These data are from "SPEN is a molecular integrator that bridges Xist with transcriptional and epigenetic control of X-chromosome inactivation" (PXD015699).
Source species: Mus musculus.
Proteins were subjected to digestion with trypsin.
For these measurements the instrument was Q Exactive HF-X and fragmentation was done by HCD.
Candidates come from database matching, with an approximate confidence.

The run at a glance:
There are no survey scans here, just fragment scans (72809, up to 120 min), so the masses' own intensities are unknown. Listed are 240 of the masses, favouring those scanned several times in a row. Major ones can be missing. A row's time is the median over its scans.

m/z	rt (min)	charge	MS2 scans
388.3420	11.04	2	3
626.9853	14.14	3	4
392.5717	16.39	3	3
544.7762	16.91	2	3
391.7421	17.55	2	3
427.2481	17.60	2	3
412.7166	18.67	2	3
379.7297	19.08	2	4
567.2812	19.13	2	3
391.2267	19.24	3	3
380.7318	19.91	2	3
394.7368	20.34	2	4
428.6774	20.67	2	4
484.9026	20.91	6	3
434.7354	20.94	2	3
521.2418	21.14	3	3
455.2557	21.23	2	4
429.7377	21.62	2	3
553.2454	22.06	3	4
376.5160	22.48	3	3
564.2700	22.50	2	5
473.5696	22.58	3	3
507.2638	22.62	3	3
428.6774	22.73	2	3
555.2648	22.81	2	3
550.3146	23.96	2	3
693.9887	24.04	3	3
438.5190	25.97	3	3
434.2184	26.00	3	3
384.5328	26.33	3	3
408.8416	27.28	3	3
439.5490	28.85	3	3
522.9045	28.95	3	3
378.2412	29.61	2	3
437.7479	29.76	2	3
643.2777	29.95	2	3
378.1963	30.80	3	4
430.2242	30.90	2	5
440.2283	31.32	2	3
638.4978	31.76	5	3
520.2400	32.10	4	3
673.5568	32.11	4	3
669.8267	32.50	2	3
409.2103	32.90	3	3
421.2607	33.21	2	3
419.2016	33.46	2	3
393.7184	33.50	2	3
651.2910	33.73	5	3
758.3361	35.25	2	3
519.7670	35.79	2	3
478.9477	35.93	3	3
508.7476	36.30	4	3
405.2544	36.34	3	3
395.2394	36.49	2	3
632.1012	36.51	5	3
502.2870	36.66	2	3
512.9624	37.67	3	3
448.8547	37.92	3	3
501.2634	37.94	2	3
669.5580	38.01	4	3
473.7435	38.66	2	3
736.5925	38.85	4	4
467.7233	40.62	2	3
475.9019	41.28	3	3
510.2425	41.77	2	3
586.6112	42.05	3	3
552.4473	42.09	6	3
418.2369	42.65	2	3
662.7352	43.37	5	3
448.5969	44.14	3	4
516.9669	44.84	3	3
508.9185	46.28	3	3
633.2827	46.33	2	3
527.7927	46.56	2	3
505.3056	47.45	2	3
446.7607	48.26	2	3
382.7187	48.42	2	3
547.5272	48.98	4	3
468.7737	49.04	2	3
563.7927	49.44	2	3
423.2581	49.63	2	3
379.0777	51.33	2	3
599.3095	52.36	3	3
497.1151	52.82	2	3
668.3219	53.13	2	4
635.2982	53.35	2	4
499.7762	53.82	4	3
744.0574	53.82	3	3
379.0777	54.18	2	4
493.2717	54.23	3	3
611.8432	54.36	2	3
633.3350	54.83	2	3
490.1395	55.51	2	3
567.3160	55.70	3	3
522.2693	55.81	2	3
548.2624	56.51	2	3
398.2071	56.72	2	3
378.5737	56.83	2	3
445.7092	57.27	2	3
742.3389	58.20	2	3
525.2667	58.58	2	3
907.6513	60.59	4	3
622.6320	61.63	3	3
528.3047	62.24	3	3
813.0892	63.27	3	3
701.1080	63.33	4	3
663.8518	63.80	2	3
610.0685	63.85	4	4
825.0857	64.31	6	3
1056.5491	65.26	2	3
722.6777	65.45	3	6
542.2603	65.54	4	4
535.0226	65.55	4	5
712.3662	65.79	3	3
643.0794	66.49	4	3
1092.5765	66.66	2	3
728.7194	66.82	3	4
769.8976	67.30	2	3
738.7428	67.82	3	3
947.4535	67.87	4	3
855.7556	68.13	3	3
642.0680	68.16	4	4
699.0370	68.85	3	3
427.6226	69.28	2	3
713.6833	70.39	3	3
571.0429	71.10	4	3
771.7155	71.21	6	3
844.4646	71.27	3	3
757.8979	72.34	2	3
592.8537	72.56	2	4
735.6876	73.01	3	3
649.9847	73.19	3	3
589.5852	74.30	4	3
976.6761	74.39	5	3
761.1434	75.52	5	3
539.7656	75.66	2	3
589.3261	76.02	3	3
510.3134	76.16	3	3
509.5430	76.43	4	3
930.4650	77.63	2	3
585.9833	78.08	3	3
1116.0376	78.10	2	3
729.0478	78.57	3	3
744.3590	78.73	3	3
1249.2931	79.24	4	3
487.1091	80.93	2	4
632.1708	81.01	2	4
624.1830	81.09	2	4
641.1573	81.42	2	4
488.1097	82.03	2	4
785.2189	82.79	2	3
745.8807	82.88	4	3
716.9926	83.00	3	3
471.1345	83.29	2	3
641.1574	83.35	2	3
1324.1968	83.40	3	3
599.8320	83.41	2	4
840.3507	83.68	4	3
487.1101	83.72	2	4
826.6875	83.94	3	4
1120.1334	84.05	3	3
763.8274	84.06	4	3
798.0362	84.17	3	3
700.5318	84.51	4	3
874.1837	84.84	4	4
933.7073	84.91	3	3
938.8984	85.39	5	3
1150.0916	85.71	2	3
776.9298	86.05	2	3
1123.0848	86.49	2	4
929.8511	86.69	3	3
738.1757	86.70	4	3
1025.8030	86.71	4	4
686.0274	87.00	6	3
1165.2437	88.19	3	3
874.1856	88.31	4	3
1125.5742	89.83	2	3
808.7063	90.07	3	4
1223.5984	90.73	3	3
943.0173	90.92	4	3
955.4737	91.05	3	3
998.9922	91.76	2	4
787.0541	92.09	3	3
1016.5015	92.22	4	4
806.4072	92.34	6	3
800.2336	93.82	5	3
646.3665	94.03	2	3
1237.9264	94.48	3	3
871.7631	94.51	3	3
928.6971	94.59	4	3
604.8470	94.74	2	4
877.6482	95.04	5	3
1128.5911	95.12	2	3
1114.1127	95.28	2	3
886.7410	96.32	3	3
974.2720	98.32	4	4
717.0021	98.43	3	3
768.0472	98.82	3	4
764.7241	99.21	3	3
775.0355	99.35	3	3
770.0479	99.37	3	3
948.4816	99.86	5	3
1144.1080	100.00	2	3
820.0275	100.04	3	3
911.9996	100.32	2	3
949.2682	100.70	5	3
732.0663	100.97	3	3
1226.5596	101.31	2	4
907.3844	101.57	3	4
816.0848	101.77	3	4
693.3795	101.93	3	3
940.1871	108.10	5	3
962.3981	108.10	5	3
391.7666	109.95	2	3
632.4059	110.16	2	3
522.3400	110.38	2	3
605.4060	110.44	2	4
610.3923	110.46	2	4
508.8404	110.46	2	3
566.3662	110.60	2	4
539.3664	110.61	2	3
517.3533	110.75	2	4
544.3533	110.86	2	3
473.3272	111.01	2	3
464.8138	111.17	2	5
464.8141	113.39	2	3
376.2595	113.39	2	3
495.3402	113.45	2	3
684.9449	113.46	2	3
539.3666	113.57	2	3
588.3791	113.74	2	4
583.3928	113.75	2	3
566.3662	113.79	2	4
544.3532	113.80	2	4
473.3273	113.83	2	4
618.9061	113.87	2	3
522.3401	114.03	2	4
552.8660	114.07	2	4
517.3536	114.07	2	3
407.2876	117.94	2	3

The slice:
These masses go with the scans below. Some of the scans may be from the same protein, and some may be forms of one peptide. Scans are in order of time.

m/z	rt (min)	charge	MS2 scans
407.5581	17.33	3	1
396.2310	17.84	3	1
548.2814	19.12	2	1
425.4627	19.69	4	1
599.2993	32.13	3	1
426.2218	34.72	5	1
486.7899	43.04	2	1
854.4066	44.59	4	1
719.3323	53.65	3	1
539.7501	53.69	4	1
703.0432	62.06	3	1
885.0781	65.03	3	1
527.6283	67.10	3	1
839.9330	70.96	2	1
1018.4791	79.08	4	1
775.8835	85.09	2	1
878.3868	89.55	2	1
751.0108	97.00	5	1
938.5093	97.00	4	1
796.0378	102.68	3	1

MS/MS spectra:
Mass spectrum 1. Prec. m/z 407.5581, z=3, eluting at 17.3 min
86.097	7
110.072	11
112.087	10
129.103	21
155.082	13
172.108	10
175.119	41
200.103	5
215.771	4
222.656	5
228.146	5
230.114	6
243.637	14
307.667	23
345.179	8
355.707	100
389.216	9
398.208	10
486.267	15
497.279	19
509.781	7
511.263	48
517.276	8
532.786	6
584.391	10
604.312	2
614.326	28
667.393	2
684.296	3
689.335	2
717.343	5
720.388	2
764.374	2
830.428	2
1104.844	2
Match: RAPADGRGPPAR [near certain]
Source protein: Protein Shroom3 (Shroom3, Q9QXN0)
Assigned peaks:
86.097	7	none
110.072	11	none
112.087	10	Imm-R-NH3
129.103	21	none
155.082	13	int. GP
172.108	10	y3 2+
175.119	41	y1
200.103	5	none
215.771	4	none
222.656	5	none
228.146	5	b2
230.114	6	none
243.637	14	none
307.667	23	none
345.179	8	none
355.707	100	y7 2+
389.216	9	none
398.208	10	none
486.267	15	none
497.279	19	y5
509.781	7	none
511.263	48	b5
517.276	8	none
532.786	6	y11 2+
584.391	10	none
604.312	2	none
614.326	28	none
667.393	2	none
684.296	3	none
689.335	2	none
717.343	5	none
720.388	2	none
764.374	2	b8-NH3
830.428	2	none
1104.844	2	none

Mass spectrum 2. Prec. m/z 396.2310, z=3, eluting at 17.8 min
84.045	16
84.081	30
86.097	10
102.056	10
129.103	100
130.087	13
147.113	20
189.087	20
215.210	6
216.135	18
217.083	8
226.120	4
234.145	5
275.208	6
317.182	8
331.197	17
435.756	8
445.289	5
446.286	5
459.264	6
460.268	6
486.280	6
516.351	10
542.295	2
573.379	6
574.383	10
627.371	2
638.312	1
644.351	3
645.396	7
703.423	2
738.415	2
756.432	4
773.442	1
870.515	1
Match: SKTPQEGALKK [near certain]
Source protein: Myb/SANT-like DNA-binding domain-containing protein 3 (Msantd3, Q9CR78)
Assigned peaks:
84.045	16	Imm-E-H2O
84.081	30	Imm-K-NH3
86.097	10	Imm-L/I
102.056	10	Imm-E
129.103	100	y1-H2O
130.087	13	y1-NH3
147.113	20	y1
189.087	20	none
215.210	6	none
216.135	18	b2
217.083	8	none
226.120	4	none
234.145	5	none
275.208	6	y2
317.182	8	b3
331.197	17	none
435.756	8	y8 2+
445.289	5	none
446.286	5	none
459.264	6	none
460.268	6	none
486.280	6	y9 2+
516.351	10	y5
542.295	2	b5
573.379	6	none
574.383	10	none
627.371	2	none
638.312	1	none
644.351	3	none
645.396	7	y6
703.423	2	none
738.415	2	none
756.432	4	y7-NH3
773.442	1	none
870.515	1	none

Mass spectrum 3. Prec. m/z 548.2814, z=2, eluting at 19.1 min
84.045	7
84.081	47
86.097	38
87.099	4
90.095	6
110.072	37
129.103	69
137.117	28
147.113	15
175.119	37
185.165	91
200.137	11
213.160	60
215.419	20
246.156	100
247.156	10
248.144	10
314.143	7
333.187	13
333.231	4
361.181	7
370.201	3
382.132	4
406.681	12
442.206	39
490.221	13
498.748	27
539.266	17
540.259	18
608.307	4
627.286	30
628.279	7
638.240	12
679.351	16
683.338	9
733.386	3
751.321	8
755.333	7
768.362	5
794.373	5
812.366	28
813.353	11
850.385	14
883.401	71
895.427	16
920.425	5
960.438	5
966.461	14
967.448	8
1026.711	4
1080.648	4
Match: VLAGQHEDAR [near certain]
Source protein: Protein Shroom3 (Shroom3, Q9QXN0)
Assigned peaks:
84.045	7	Imm-E-H2O
84.081	47	none
86.097	38	Imm-L/I
87.099	4	Imm-L/I 13C
90.095	6	none
110.072	37	Imm-H
129.103	69	none
137.117	28	none
147.113	15	none
175.119	37	y1
185.165	91	a2
200.137	11	none
213.160	60	b2
215.419	20	none
246.156	100	y2
247.156	10	none
248.144	10	none
314.143	7	y5 2+
333.187	13	none
333.231	4	none
361.181	7	y3
370.201	3	none
382.132	4	none
406.681	12	y7 2+
442.206	39	y8 2+
490.221	13	y4
498.748	27	y9 2+
539.266	17	none
540.259	18	none
608.307	4	none
627.286	30	y5
628.279	7	none
638.240	12	none
679.351	16	none
683.338	9	none
733.386	3	none
751.321	8	none
755.333	7	none
768.362	5	none
794.373	5	none
812.366	28	y7
813.353	11	none
850.385	14	none
883.401	71	y8
895.427	16	none
920.425	5	none
960.438	5	none
966.461	14	none
967.448	8	none
1026.711	4	none
1080.648	4	none

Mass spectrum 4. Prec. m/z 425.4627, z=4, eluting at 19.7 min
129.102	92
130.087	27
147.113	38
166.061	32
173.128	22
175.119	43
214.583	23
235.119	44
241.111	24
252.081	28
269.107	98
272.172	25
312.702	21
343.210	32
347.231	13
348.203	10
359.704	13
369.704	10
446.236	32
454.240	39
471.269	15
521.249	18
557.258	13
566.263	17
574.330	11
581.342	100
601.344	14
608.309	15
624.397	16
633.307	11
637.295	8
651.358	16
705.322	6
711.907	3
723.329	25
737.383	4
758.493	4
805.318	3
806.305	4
Match: KEHTHPSAADGPQAPR [very likely]
Source protein: Protein Shroom3 (Shroom3, Q9QXN0)
Assigned peaks:
129.102	92	none
130.087	27	none
147.113	38	none
166.061	32	none
173.128	22	none
175.119	43	y1
214.583	23	none
235.119	44	none
241.111	24	none
252.081	28	none
269.107	98	none
272.172	25	y2
312.702	21	none
343.210	32	y3
347.231	13	none
348.203	10	none
359.704	13	none
369.704	10	none
446.236	32	none
454.240	39	y4-NH3
471.269	15	y4
521.249	18	none
557.258	13	b11-H2O 2+
566.263	17	b11 2+
574.330	11	none
581.342	100	none
601.344	14	none
608.309	15	none
624.397	16	none
633.307	11	b5
637.295	8	none
651.358	16	none
705.322	6	none
711.907	3	none
723.329	25	none
737.383	4	none
758.493	4	none
805.318	3	none
806.305	4	none

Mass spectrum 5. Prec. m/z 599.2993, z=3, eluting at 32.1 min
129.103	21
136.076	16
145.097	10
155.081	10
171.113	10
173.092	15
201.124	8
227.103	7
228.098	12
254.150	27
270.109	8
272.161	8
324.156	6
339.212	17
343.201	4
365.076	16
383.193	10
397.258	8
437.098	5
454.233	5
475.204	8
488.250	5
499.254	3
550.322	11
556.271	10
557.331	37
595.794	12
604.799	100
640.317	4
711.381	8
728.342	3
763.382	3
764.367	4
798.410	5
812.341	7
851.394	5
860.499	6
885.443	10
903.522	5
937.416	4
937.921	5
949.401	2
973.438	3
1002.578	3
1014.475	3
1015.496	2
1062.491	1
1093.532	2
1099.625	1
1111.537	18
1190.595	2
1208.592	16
Match: ATVASSAPPESSGAADHLK [near certain]
Source protein: Protein Shroom3 (Shroom3, Q9QXN0)
Assigned peaks:
129.103	21	y1-H2O
136.076	16	none
145.097	10	a2
155.081	10	b2-H2O
171.113	10	int. VA
173.092	15	b2
201.124	8	int. TV
227.103	7	int. PE
228.098	12	none
254.150	27	b3-H2O
270.109	8	none
272.161	8	b3
324.156	6	int. PPE
339.212	17	none
343.201	4	b4
365.076	16	none
383.193	10	none
397.258	8	y3
437.098	5	none
454.233	5	none
475.204	8	none
488.250	5	none
499.254	3	b6-H2O
550.322	11	none
556.271	10	y11 2+
557.331	37	none
595.794	12	y12-H2O 2+
604.799	100	y12 2+
640.317	4	y13 2+
711.381	8	y7
728.342	3	none
763.382	3	none
764.367	4	none
798.410	5	y8
812.341	7	none
851.394	5	none
860.499	6	none
885.443	10	y9
903.522	5	none
937.416	4	none
937.921	5	none
949.401	2	none
973.438	3	none
1002.578	3	none
1014.475	3	none
1015.496	2	none
1062.491	1	none
1093.532	2	y11-H2O
1099.625	1	none
1111.537	18	y11
1190.595	2	none
1208.592	16	y12

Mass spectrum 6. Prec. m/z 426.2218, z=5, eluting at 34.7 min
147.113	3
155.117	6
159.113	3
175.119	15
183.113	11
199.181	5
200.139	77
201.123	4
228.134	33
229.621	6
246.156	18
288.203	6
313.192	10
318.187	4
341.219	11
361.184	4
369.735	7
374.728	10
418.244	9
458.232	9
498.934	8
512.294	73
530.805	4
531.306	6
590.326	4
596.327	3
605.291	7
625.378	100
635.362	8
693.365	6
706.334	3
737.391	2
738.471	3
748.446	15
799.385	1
Match: RAPGPRPLSAGMHGHFPDAR [very likely]
Source protein: Protein Shroom3 (Shroom3, Q9QXN0)
Assigned peaks:
147.113	3	none
155.117	6	none
159.113	3	none
175.119	15	y1
183.113	11	none
199.181	5	none
200.139	77	none
201.123	4	none
228.134	33	none
229.621	6	y4 2+
246.156	18	y2
288.203	6	none
313.192	10	none
318.187	4	b6 2+
341.219	11	none
361.184	4	y3
369.735	7	none
374.728	10	none
418.244	9	none
458.232	9	y4
498.934	8	none
512.294	73	none
530.805	4	b11 2+
531.306	6	b11 2+ 13C
590.326	4	none
596.327	3	b12 2+
605.291	7	none
625.378	100	none
635.362	8	none
693.365	6	b14 2+
706.334	3	none
737.391	2	none
738.471	3	none
748.446	15	none
799.385	1	y7

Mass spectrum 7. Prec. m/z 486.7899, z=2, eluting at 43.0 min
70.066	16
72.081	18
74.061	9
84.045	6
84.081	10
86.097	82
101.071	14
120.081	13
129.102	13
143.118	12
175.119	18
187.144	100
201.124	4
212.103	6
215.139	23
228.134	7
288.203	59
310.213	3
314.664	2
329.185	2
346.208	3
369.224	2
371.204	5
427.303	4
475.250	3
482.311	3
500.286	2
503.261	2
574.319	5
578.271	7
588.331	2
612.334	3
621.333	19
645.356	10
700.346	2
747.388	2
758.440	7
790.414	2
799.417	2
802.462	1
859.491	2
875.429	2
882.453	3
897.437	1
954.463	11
Match: LTLAVEQAK [near certain]
Source protein: Actin-related protein 5 (Actr5, Q80US4)
Assigned peaks:
70.066	16	none
72.081	18	Imm-V
74.061	9	Imm-T
84.045	6	Imm-E-H2O
84.081	10	Imm-K-NH3
86.097	82	Imm-L/I
101.071	14	Imm-Q
120.081	13	none
129.102	13	y1-H2O
143.118	12	none
175.119	18	none
187.144	100	a2
201.124	4	y2-NH3
212.103	6	none
215.139	23	b2
228.134	7	none
288.203	59	none
310.213	3	b3-H2O
314.664	2	none
329.185	2	y3-NH3
346.208	3	y3
369.224	2	none
371.204	5	none
427.303	4	none
475.250	3	y4
482.311	3	none
500.286	2	none
503.261	2	none
574.319	5	y5
578.271	7	none
588.331	2	none
612.334	3	none
621.333	19	none
645.356	10	y6
700.346	2	none
747.388	2	none
758.440	7	y7
790.414	2	none
799.417	2	none
802.462	1	none
859.491	2	y8
875.429	2	none
882.453	3	none
897.437	1	none
954.463	11	none

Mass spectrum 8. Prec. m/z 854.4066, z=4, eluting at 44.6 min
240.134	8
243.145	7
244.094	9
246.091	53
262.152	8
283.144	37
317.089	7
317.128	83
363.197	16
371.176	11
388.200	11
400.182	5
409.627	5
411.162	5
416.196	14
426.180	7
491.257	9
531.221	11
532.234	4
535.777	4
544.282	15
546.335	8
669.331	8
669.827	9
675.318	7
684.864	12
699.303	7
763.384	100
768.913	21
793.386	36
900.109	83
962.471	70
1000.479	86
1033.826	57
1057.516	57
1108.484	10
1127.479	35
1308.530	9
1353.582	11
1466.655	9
Match: MNAVDSVHSADSRYEESPAPALPQTSGASQRR [very likely]
Source protein: Protein Shroom3 (Shroom3, Q9QXN0)
Assigned peaks:
240.134	8	int. APA
243.145	7	none
244.094	9	none
246.091	53	b2
262.152	8	none
283.144	37	none
317.089	7	none
317.128	83	b3
363.197	16	y10 3+
371.176	11	none
388.200	11	a4
400.182	5	int. NAVD
409.627	5	none
411.162	5	int. HSAD
416.196	14	b4
426.180	7	none
491.257	9	none
531.221	11	b5
532.234	4	none
535.777	4	y10-NH3 2+
544.282	15	y10 2+
546.335	8	none
669.331	8	none
669.827	9	none
675.318	7	none
684.864	12	y13 2+
699.303	7	b7-H2O
763.384	100	y21 3+
768.913	21	y15 2+
793.386	36	none
900.109	83	y25 3+
962.471	70	none
1000.479	86	y28 3+
1033.826	57	none
1057.516	57	none
1108.484	10	none
1127.479	35	b11
1308.530	9	none
1353.582	11	b13-NH3
1466.655	9	none

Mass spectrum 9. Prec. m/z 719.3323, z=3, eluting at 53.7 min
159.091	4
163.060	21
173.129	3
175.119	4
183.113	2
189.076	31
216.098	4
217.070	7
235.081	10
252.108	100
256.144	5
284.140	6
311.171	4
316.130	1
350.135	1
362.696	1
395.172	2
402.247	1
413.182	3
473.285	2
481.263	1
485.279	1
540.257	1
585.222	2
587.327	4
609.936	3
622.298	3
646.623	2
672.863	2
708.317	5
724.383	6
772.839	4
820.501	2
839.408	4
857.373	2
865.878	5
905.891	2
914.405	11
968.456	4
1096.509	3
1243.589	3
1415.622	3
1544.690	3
Match: LSQPWEGDFQEDHNANLR [near certain]
Source protein: Protein Shroom3 (Shroom3, Q9QXN0)
Assigned peaks:
159.091	4	Imm-W
163.060	21	none
173.129	3	a2
175.119	4	y1
183.113	2	b2-H2O
189.076	31	none
216.098	4	none
217.070	7	none
235.081	10	none
252.108	100	none
256.144	5	none
284.140	6	none
311.171	4	b3-H2O
316.130	1	none
350.135	1	none
362.696	1	y6 2+
395.172	2	int. PWE-H2O
402.247	1	y3
413.182	3	int. PWE
473.285	2	y4
481.263	1	none
485.279	1	none
540.257	1	y9-NH3 2+
585.222	2	none
587.327	4	y5
609.936	3	y15 3+
622.298	3	y10 2+
646.623	2	none
672.863	2	none
708.317	5	y12 2+
724.383	6	y6
772.839	4	y13 2+
820.501	2	none
839.408	4	y7
857.373	2	y14-NH3 2+
865.878	5	y14 2+
905.891	2	y15-NH3 2+
914.405	11	y15 2+
968.456	4	y8
1096.509	3	y9
1243.589	3	y10
1415.622	3	y12
1544.690	3	y13

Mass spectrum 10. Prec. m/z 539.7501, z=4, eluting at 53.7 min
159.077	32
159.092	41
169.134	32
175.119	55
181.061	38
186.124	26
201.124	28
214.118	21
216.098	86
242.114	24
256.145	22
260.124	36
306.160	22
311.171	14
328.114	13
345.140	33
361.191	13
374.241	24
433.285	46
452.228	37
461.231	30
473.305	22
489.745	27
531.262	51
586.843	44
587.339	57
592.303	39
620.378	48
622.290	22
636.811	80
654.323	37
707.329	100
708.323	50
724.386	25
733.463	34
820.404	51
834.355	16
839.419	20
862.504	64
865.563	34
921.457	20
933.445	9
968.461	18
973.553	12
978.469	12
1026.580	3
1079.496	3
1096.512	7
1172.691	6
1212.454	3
Same neutral mass as scan 9, in a different charge state and at about the same time. Shared peaks include that scan's y1, y6, y7, y8, y9, y10 2+ and y12 2+.
Match: LSQPWEGDFQEDHNANLR [very likely]
Source protein: Protein Shroom3 (Shroom3, Q9QXN0)
Assigned peaks:
159.077	32	none
159.092	41	Imm-W
169.134	32	none
175.119	55	y1
181.061	38	none
186.124	26	none
201.124	28	b2
214.118	21	none
216.098	86	none
242.114	24	none
256.145	22	none
260.124	36	none
306.160	22	none
311.171	14	b3-H2O
328.114	13	none
345.140	33	none
361.191	13	none
374.241	24	none
433.285	46	none
452.228	37	none
461.231	30	none
473.305	22	none
489.745	27	none
531.262	51	none
586.843	44	none
587.339	57	none
592.303	39	none
620.378	48	none
622.290	22	y10 2+
636.811	80	none
654.323	37	none
707.329	100	none
708.323	50	y12 2+
724.386	25	y6
733.463	34	none
820.404	51	none
834.355	16	none
839.419	20	y7
862.504	64	none
865.563	34	none
921.457	20	none
933.445	9	none
968.461	18	y8
973.553	12	none
978.469	12	none
1026.580	3	none
1079.496	3	y9-NH3
1096.512	7	y9
1172.691	6	none
1212.454	3	none
Another precursor seems to contribute: SQEIFVNLK, charge 2, m/z 539.30; its peaks: b2 216.098, b3 345.140, y3 374.241, y5 620.378, y6 733.463, y7 862.504

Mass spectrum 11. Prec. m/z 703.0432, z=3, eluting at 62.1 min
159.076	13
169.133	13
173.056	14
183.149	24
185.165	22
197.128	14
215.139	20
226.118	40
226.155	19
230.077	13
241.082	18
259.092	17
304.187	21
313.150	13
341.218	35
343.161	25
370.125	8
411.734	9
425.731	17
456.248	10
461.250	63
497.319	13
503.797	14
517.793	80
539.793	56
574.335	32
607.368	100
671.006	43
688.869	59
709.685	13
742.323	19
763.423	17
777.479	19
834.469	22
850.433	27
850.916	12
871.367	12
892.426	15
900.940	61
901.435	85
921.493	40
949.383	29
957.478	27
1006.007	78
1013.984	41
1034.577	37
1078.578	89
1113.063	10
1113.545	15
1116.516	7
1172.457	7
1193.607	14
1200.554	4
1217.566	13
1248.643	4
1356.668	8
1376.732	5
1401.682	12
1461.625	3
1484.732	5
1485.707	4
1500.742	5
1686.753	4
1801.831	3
Match: SAEDLLERSDTLAVPVHVR [very likely]
Source protein: Protein Shroom3 (Shroom3, Q9QXN0)
Assigned peaks:
159.076	13	b2
169.133	13	none
173.056	14	none
183.149	24	none
185.165	22	none
197.128	14	none
215.139	20	none
226.118	40	none
226.155	19	none
230.077	13	none
241.082	18	none
259.092	17	none
304.187	21	y5 2+
313.150	13	none
341.218	35	none
343.161	25	none
370.125	8	none
411.734	9	none
425.731	17	none
456.248	10	none
461.250	63	none
497.319	13	none
503.797	14	none
517.793	80	none
539.793	56	none
574.335	32	none
607.368	100	y5
671.006	43	none
688.869	59	none
709.685	13	none
742.323	19	none
763.423	17	none
777.479	19	y7
834.469	22	none
850.433	27	none
850.916	12	none
871.367	12	none
892.426	15	none
900.940	61	none
901.435	85	none
921.493	40	none
949.383	29	none
957.478	27	none
1006.007	78	none
1013.984	41	none
1034.577	37	none
1078.578	89	none
1113.063	10	none
1113.545	15	none
1116.516	7	b10
1172.457	7	none
1193.607	14	none
1200.554	4	none
1217.566	13	b11
1248.643	4	none
1356.668	8	none
1376.732	5	none
1401.682	12	b13
1461.625	3	none
1484.732	5	none
1485.707	4	none
1500.742	5	b14
1686.753	4	none
1801.831	3	none
Another precursor seems to contribute: KPGYHAPVALLNDIPQSTEQYDPFAEHRPPK, charge 5, m/z 703.96; its peaks: b2 226.155, y3 341.218, y4 497.319, y6 763.423, b9 921.493, b10 1034.577, y9 1078.578, y10 1193.607, y11 1356.668, b13 1376.732, y12 1484.732

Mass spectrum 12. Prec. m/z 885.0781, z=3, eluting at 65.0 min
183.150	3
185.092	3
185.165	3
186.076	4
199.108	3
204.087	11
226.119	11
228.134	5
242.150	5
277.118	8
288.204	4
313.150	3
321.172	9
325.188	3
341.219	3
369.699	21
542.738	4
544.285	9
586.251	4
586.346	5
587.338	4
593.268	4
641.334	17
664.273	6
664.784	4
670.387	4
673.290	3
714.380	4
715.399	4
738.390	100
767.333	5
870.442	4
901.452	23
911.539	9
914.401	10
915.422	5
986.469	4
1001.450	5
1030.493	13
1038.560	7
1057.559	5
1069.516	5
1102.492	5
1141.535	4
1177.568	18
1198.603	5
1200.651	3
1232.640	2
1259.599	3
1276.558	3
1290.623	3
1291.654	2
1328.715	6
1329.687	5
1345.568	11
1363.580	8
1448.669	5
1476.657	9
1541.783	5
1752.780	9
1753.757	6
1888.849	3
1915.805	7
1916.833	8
Match: RDSAYSSFSTSSSIFEYPPPGGSAR [near certain]
Source protein: Protein Shroom3 (Shroom3, Q9QXN0)
Assigned peaks:
183.150	3	none
185.092	3	none
185.165	3	none
186.076	4	none
199.108	3	none
204.087	11	none
226.119	11	none
228.134	5	none
242.150	5	none
277.118	8	int. FE
288.204	4	none
313.150	3	none
321.172	9	y7 2+
325.188	3	none
341.219	3	none
369.699	21	y8 2+
542.738	4	b10-H2O 2+
544.285	9	y6
586.251	4	b11-H2O 2+
586.346	5	none
587.338	4	none
593.268	4	b5
641.334	17	y7
664.273	6	none
664.784	4	none
670.387	4	none
673.290	3	b13-H2O 2+
714.380	4	none
715.399	4	none
738.390	100	y8
767.333	5	b7
870.442	4	none
901.452	23	y9
911.539	9	none
914.401	10	b8
915.422	5	none
986.469	4	none
1001.450	5	b9
1030.493	13	y10
1038.560	7	none
1057.559	5	none
1069.516	5	none
1102.492	5	b10
1141.535	4	none
1177.568	18	y11
1198.603	5	none
1200.651	3	none
1232.640	2	none
1259.599	3	none
1276.558	3	b12
1290.623	3	none
1291.654	2	none
1328.715	6	none
1329.687	5	none
1345.568	11	b13-H2O
1363.580	8	b13
1448.669	5	a14
1476.657	9	b14
1541.783	5	none
1752.780	9	b16
1753.757	6	none
1888.849	3	none
1915.805	7	b17
1916.833	8	none

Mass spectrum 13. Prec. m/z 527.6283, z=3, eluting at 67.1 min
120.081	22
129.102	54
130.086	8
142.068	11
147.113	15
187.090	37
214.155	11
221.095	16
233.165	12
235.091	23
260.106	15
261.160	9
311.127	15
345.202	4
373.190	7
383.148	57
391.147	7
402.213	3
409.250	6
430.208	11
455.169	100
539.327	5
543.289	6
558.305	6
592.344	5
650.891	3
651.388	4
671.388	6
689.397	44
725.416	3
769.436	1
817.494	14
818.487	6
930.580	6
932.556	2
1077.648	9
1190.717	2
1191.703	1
Match: MMQIFIKPGGAFIK [near certain]
Source protein: DBIRD complex subunit ZNF326 (Znf326, O88291)
Assigned peaks:
120.081	22	Imm-F
129.102	54	y1-H2O
130.086	8	y1-NH3
142.068	11	none
147.113	15	y1
187.090	37	none
214.155	11	none
221.095	16	none
233.165	12	none
235.091	23	a2
260.106	15	none
261.160	9	none
311.127	15	none
345.202	4	y7 2+
373.190	7	int. MQI
383.148	57	none
391.147	7	b3
402.213	3	none
409.250	6	y8 2+
430.208	11	int. PGGAF
455.169	100	none
539.327	5	y10 2+
543.289	6	b10-H2O 2+
558.305	6	none
592.344	5	y6
650.891	3	none
651.388	4	y12-NH3 2+
671.388	6	none
689.397	44	y7
725.416	3	y13 2+
769.436	1	none
817.494	14	y8
818.487	6	none
930.580	6	y9
932.556	2	none
1077.648	9	y10
1190.717	2	y11
1191.703	1	none

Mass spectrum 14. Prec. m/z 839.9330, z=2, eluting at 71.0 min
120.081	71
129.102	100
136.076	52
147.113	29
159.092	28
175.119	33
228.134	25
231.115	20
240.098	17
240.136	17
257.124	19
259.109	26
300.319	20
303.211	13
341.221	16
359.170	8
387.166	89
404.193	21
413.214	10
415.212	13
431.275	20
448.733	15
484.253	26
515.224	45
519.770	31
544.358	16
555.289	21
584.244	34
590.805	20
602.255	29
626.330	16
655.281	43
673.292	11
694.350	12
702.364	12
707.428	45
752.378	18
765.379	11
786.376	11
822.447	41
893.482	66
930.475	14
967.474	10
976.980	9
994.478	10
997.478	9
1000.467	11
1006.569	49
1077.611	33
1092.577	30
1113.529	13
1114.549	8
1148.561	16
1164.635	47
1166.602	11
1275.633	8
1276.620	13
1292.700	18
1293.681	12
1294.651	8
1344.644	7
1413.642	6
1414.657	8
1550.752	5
Match: [-17.0265]-QFQQSALADYIQRK [near certain]
Source protein: Protein Shroom3 (Shroom3, Q9QXN0)
Assigned peaks:
120.081	71	Imm-F
129.102	100	y1-H2O
136.076	52	Imm-Y
147.113	29	y1
159.092	28	none
175.119	33	none
228.134	25	none
231.115	20	a2
240.098	17	none
240.136	17	none
257.124	19	int. QQ
259.109	26	b2
300.319	20	none
303.211	13	y2
341.221	16	none
359.170	8	a3
387.166	89	b3
404.193	21	int. FQQ
413.214	10	none
415.212	13	none
431.275	20	y3
448.733	15	none
484.253	26	none
515.224	45	b4
519.770	31	none
544.358	16	y4
555.289	21	none
584.244	34	b5-H2O
590.805	20	none
602.255	29	b5
626.330	16	none
655.281	43	b6-H2O
673.292	11	b6
694.350	12	none
702.364	12	y12-NH3 2+
707.428	45	y5
752.378	18	none
765.379	11	none
786.376	11	b7
822.447	41	y6
893.482	66	y7
930.475	14	none
967.474	10	none
976.980	9	none
994.478	10	none
997.478	9	none
1000.467	11	none
1006.569	49	y8
1077.611	33	y9
1092.577	30	none
1113.529	13	none
1114.549	8	none
1148.561	16	none
1164.635	47	y10
1166.602	11	none
1275.633	8	none
1276.620	13	none
1292.700	18	y11
1293.681	12	none
1294.651	8	none
1344.644	7	none
1413.642	6	none
1414.657	8	none
1550.752	5	none

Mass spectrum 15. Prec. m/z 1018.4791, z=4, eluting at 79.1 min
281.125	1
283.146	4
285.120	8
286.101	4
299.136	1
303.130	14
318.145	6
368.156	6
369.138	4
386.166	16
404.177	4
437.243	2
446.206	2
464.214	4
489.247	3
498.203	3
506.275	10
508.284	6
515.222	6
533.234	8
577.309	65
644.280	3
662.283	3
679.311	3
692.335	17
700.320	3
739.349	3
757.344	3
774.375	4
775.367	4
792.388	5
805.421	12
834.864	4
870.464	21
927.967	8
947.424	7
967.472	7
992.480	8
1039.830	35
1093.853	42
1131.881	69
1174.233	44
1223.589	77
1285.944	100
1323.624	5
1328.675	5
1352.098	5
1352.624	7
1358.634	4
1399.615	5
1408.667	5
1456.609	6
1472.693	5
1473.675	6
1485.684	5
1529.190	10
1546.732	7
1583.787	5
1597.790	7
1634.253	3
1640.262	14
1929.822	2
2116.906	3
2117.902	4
Match: SQSTFQLYSEAEREASWSEDRPGTPESPLLDAPFSR [near certain]
Source protein: Protein Shroom3 (Shroom3, Q9QXN0)
Assigned peaks:
281.125	1	none
283.146	4	none
285.120	8	b3-H2O
286.101	4	b3-NH3
299.136	1	none
303.130	14	b3
318.145	6	none
368.156	6	none
369.138	4	none
386.166	16	b4-H2O
404.177	4	b4
437.243	2	none
446.206	2	none
464.214	4	int. QSTF
489.247	3	y4-NH3
498.203	3	none
506.275	10	y4
508.284	6	y9 2+
515.222	6	none
533.234	8	b5-H2O
577.309	65	y5
644.280	3	none
662.283	3	b6-NH3
679.311	3	b6
692.335	17	y6
700.320	3	none
739.349	3	none
757.344	3	none
774.375	4	b7-H2O
775.367	4	b7-NH3
792.388	5	b7
805.421	12	y7
834.864	4	none
870.464	21	y16 2+
927.967	8	y17 2+
947.424	7	b25 3+
967.472	7	y26 3+
992.480	8	y18 2+
1039.830	35	none
1093.853	42	y29 3+
1131.881	69	none
1174.233	44	y31 3+
1223.589	77	none
1285.944	100	y34 3+
1323.624	5	none
1328.675	5	y12
1352.098	5	none
1352.624	7	none
1358.634	4	none
1399.615	5	none
1408.667	5	none
1456.609	6	none
1472.693	5	none
1473.675	6	none
1485.684	5	none
1529.190	10	none
1546.732	7	none
1583.787	5	y15
1597.790	7	none
1634.253	3	none
1640.262	14	y29 2+
1929.822	2	none
2116.906	3	none
2117.902	4	none

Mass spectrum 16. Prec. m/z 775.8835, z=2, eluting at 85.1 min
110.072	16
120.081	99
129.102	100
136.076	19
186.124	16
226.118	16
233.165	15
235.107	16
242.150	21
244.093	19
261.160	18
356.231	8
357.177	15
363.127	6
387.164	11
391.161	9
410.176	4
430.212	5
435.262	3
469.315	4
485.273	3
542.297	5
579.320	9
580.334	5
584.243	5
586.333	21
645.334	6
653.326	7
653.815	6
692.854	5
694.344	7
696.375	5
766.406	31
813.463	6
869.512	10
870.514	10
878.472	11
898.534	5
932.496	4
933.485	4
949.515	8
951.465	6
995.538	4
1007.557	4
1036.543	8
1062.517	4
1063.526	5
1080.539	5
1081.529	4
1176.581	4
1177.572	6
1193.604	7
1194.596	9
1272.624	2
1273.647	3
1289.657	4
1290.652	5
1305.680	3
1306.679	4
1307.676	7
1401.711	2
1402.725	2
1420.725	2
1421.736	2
Against scan 14, the neutral mass is about 128.10 Da lighter. The peaks in common include that scan's b3. Moved by the same mass: that scan's y5 to 579.320 (y4 here), y6 to 694.344 (y5 here), y8 to 878.472 (y7 here), y9 to 949.515 (y8 here), y10 to 1036.543 (y9 here).
Match: [-17.0265]-QFQQSALADYIQR [near certain]
Source protein: Protein Shroom3 (Shroom3, Q9QXN0)
Assigned peaks:
110.072	16	none
120.081	99	Imm-F
129.102	100	none
136.076	19	Imm-Y
186.124	16	none
226.118	16	none
233.165	15	none
235.107	16	none
242.150	21	none
244.093	19	none
261.160	18	none
356.231	8	none
357.177	15	none
363.127	6	none
387.164	11	b3
391.161	9	none
410.176	4	none
430.212	5	none
435.262	3	none
469.315	4	none
485.273	3	none
542.297	5	none
579.320	9	y4
580.334	5	none
584.243	5	b5-H2O
586.333	21	none
645.334	6	none
653.326	7	none
653.815	6	none
692.854	5	none
694.344	7	y5
696.375	5	none
766.406	31	none
813.463	6	none
869.512	10	none
870.514	10	none
878.472	11	y7
898.534	5	none
932.496	4	y8-NH3
933.485	4	none
949.515	8	y8
951.465	6	none
995.538	4	none
1007.557	4	none
1036.543	8	y9
1062.517	4	none
1063.526	5	none
1080.539	5	none
1081.529	4	none
1176.581	4	none
1177.572	6	none
1193.604	7	none
1194.596	9	none
1272.624	2	none
1273.647	3	none
1289.657	4	none
1290.652	5	none
1305.680	3	none
1306.679	4	none
1307.676	7	none
1401.711	2	none
1402.725	2	none
1420.725	2	none
1421.736	2	y12-H2O

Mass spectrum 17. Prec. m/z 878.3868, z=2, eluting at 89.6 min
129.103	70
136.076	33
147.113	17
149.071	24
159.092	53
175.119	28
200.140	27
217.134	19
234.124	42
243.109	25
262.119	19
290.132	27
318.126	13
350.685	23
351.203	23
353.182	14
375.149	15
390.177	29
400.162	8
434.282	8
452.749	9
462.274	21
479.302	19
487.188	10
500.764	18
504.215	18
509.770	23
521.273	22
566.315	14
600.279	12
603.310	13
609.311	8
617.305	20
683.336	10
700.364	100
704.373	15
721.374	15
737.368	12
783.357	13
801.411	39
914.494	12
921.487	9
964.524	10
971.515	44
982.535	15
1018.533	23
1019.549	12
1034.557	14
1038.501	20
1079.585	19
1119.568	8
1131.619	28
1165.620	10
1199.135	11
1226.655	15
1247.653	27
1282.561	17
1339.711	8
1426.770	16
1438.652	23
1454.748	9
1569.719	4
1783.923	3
Match: WMGVDESDVQEWFK [near certain]
Source protein: Homeobox protein GPBOX (Rhox9, Q9EQM5)
Assigned peaks:
129.103	70	y1-H2O
136.076	33	none
147.113	17	y1
149.071	24	none
159.092	53	Imm-W
175.119	28	none
200.140	27	none
217.134	19	none
234.124	42	none
243.109	25	none
262.119	19	none
290.132	27	a2
318.126	13	b2
350.685	23	none
351.203	23	none
353.182	14	none
375.149	15	b3
390.177	29	none
400.162	8	none
434.282	8	none
452.749	9	none
462.274	21	none
479.302	19	none
487.188	10	none
500.764	18	none
504.215	18	none
509.770	23	none
521.273	22	none
566.315	14	none
600.279	12	none
603.310	13	none
609.311	8	y4
617.305	20	none
683.336	10	none
700.364	100	none
704.373	15	none
721.374	15	none
737.368	12	y5
783.357	13	none
801.411	39	none
914.494	12	none
921.487	9	none
964.524	10	none
971.515	44	none
982.535	15	none
1018.533	23	none
1019.549	12	none
1034.557	14	none
1038.501	20	y8
1079.585	19	none
1119.568	8	none
1131.619	28	none
1165.620	10	none
1199.135	11	none
1226.655	15	none
1247.653	27	none
1282.561	17	y10
1339.711	8	none
1426.770	16	none
1438.652	23	y12
1454.748	9	none
1569.719	4	y13
1783.923	3	none

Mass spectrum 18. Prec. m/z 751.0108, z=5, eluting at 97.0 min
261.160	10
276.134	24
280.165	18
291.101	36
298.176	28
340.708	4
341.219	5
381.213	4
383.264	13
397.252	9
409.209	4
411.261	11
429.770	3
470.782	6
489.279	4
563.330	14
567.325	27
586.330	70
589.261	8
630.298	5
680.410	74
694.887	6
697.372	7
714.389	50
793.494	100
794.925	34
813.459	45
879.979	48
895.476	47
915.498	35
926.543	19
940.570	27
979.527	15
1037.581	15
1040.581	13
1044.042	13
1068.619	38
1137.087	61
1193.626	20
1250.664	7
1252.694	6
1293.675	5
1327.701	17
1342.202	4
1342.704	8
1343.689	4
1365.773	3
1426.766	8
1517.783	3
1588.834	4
Match: IRAPEIIFQPSLIGEEQAGIAETLHFVLDRYPK [near certain]
Source protein: Actin-related protein 5 (Actr5, Q80US4)
Assigned peaks:
261.160	10	int. IF
276.134	24	int. FQ
280.165	18	int. PSL-H2O
291.101	36	none
298.176	28	int. PSL
340.708	4	b6 2+
341.219	5	none
381.213	4	none
383.264	13	none
397.252	9	b7 2+
409.209	4	none
411.261	11	int. PSLI
429.770	3	none
470.782	6	b8 2+
489.279	4	none
563.330	14	y4
567.325	27	b5
586.330	70	none
589.261	8	none
630.298	5	none
680.410	74	b6
694.887	6	y11 2+
697.372	7	none
714.389	50	none
793.494	100	b7
794.925	34	y13 2+
813.459	45	none
879.979	48	y15 2+
895.476	47	none
915.498	35	y16 2+
926.543	19	none
940.570	27	b8
979.527	15	y17 2+
1037.581	15	y8
1040.581	13	none
1044.042	13	y18 2+
1068.619	38	b9
1137.087	61	y20 2+
1193.626	20	y21 2+
1250.664	7	none
1252.694	6	b11
1293.675	5	y23 2+
1327.701	17	none
1342.202	4	y24 2+
1342.704	8	y24 2+ 13C
1343.689	4	none
1365.773	3	b12
1426.766	8	none
1517.783	3	y12
1588.834	4	y13

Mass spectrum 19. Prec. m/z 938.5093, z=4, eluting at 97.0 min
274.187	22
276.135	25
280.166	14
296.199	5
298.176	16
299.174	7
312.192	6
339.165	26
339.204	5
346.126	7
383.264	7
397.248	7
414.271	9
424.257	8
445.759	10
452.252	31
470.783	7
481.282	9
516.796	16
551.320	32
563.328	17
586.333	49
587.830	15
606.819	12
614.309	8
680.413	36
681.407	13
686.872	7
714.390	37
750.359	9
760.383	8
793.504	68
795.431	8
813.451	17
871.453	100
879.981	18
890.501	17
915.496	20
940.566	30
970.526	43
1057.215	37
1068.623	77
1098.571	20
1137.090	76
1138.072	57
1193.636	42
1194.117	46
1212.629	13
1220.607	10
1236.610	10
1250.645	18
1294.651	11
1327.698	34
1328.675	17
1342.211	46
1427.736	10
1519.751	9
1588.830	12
The same neutral mass as scan 18, at another charge and at about the same time. Recurring here: that scan's b9, y4, y13, y15 2+, y16 2+, y20 2+, y21 2+ and y24 2+.
Match: IRAPEIIFQPSLIGEEQAGIAETLHFVLDRYPK [very likely]
Source protein: Actin-related protein 5 (Actr5, Q80US4)
Assigned peaks:
274.187	22	none
276.135	25	int. FQ
280.166	14	int. PSL-H2O
296.199	5	none
298.176	16	int. PSL
299.174	7	none
312.192	6	none
339.165	26	none
339.204	5	none
346.126	7	none
383.264	7	none
397.248	7	b7 2+
414.271	9	none
424.257	8	none
445.759	10	y7 2+
452.252	31	none
470.783	7	b8 2+
481.282	9	none
516.796	16	none
551.320	32	none
563.328	17	y4
586.333	49	none
587.830	15	y9 2+
606.819	12	none
614.309	8	none
680.413	36	b6
681.407	13	none
686.872	7	none
714.390	37	none
750.359	9	none
760.383	8	none
793.504	68	b7
795.431	8	none
813.451	17	none
871.453	100	y15-NH3 2+
879.981	18	y15 2+
890.501	17	y7
915.496	20	y16 2+
940.566	30	b8
970.526	43	y17-H2O 2+
1057.215	37	none
1068.623	77	b9
1098.571	20	none
1137.090	76	y20 2+
1138.072	57	none
1193.636	42	y21 2+
1194.117	46	none
1212.629	13	none
1220.607	10	none
1236.610	10	none
1250.645	18	none
1294.651	11	none
1327.698	34	none
1328.675	17	none
1342.211	46	y24 2+
1427.736	10	none
1519.751	9	none
1588.830	12	y13

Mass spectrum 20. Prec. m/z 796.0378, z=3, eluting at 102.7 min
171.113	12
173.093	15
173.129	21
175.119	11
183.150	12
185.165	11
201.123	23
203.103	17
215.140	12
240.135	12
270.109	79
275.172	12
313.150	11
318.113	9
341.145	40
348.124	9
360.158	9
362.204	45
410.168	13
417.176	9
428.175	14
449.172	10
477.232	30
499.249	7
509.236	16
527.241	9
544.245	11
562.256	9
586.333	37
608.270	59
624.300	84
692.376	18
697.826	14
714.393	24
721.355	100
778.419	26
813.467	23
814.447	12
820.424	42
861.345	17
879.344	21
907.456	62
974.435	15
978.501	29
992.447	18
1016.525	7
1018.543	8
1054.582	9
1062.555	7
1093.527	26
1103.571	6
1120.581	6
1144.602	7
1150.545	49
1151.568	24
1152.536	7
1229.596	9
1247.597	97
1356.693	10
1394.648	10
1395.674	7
Match: TTMDLMEGLFPGDASVLMDSGAK [near certain]
Source protein: Protein Shroom3 (Shroom3, Q9QXN0)
Assigned peaks:
171.113	12	int. GL
173.093	15	y4-NH3 2+
173.129	21	none
175.119	11	none
183.150	12	none
185.165	11	none
201.123	23	y2-NH3
203.103	17	b2
215.140	12	none
240.135	12	none
270.109	79	int. PGD
275.172	12	y3
313.150	11	none
318.113	9	int. MEG
341.145	40	int. PGDA
348.124	9	int. TMD
360.158	9	int. MDL
362.204	45	y4
410.168	13	none
417.176	9	int. FPGD
428.175	14	none
449.172	10	b4
477.232	30	y5
499.249	7	none
509.236	16	none
527.241	9	none
544.245	11	b5-H2O
562.256	9	b5
586.333	37	none
608.270	59	y6
624.300	84	y13 2+
692.376	18	none
697.826	14	none
714.393	24	none
721.355	100	y7
778.419	26	none
813.467	23	none
814.447	12	none
820.424	42	y8
861.345	17	b8-H2O
879.344	21	none
907.456	62	y9
974.435	15	b9-H2O
978.501	29	y10
992.447	18	b9
1016.525	7	none
1018.543	8	none
1054.582	9	none
1062.555	7	none
1093.527	26	y11
1103.571	6	none
1120.581	6	none
1144.602	7	none
1150.545	49	y12
1151.568	24	none
1152.536	7	none
1229.596	9	y13-H2O
1247.597	97	y13
1356.693	10	none
1394.648	10	none
1395.674	7	none

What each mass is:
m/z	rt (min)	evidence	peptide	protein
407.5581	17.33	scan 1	RAPADGRGPPAR	Shroom3
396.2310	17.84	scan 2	SKTPQEGALKK	Msantd3
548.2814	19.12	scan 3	VLAGQHEDAR	Shroom3
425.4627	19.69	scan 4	KEHTHPSAADGPQAPR	Shroom3
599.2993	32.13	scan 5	ATVASSAPPESSGAADHLK	Shroom3
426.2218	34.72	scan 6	RAPGPRPLSAGMHGHFPDAR	Shroom3
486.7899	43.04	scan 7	LTLAVEQAK	Actr5
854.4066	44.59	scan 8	MNAVDSVHSADSRYEESPAPALPQTSGASQRR	Shroom3
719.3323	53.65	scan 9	LSQPWEGDFQEDHNANLR	Shroom3
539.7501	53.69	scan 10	LSQPWEGDFQEDHNANLR	Shroom3
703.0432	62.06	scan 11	SAEDLLERSDTLAVPVHVR	Shroom3
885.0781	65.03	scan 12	RDSAYSSFSTSSSIFEYPPPGGSAR	Shroom3
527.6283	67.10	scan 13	MMQIFIKPGGAFIK	Znf326
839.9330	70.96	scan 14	[-17.0265]-QFQQSALADYIQRK	Shroom3
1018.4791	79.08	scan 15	SQSTFQLYSEAEREASWSEDRPGTPESPLLDAPFSR	Shroom3
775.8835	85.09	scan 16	[-17.0265]-QFQQSALADYIQR	Shroom3
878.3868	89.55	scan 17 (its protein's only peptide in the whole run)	WMGVDESDVQEWFK	Rhox9 (rests on one peptide)
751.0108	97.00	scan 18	IRAPEIIFQPSLIGEEQAGIAETLHFVLDRYPK	Actr5
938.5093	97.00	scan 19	IRAPEIIFQPSLIGEEQAGIAETLHFVLDRYPK	Actr5
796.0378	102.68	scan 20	TTMDLMEGLFPGDASVLMDSGAK	Shroom3

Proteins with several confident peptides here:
- Scans 1, 3, 4, 5, 6, 8, 9, 10, 11, 12, 14, 15, 16 and 20: 13 peptides of Protein Shroom3 (Shroom3, Q9QXN0). These scans cover residues 256-280, 621-638, 722-753, 861-872, 886-921, 1074-1087, 1142-1157, 1219-1237, 1304-1322, 1325-1344, 1684-1706 and 1873-1882 of its 1986 residues.
- Scans 7, 18 and 19: 2 peptides of Actin-related protein 5 (Actr5, Q80US4). These scans cover residues 364-372 and 450-482 of its 605 residues.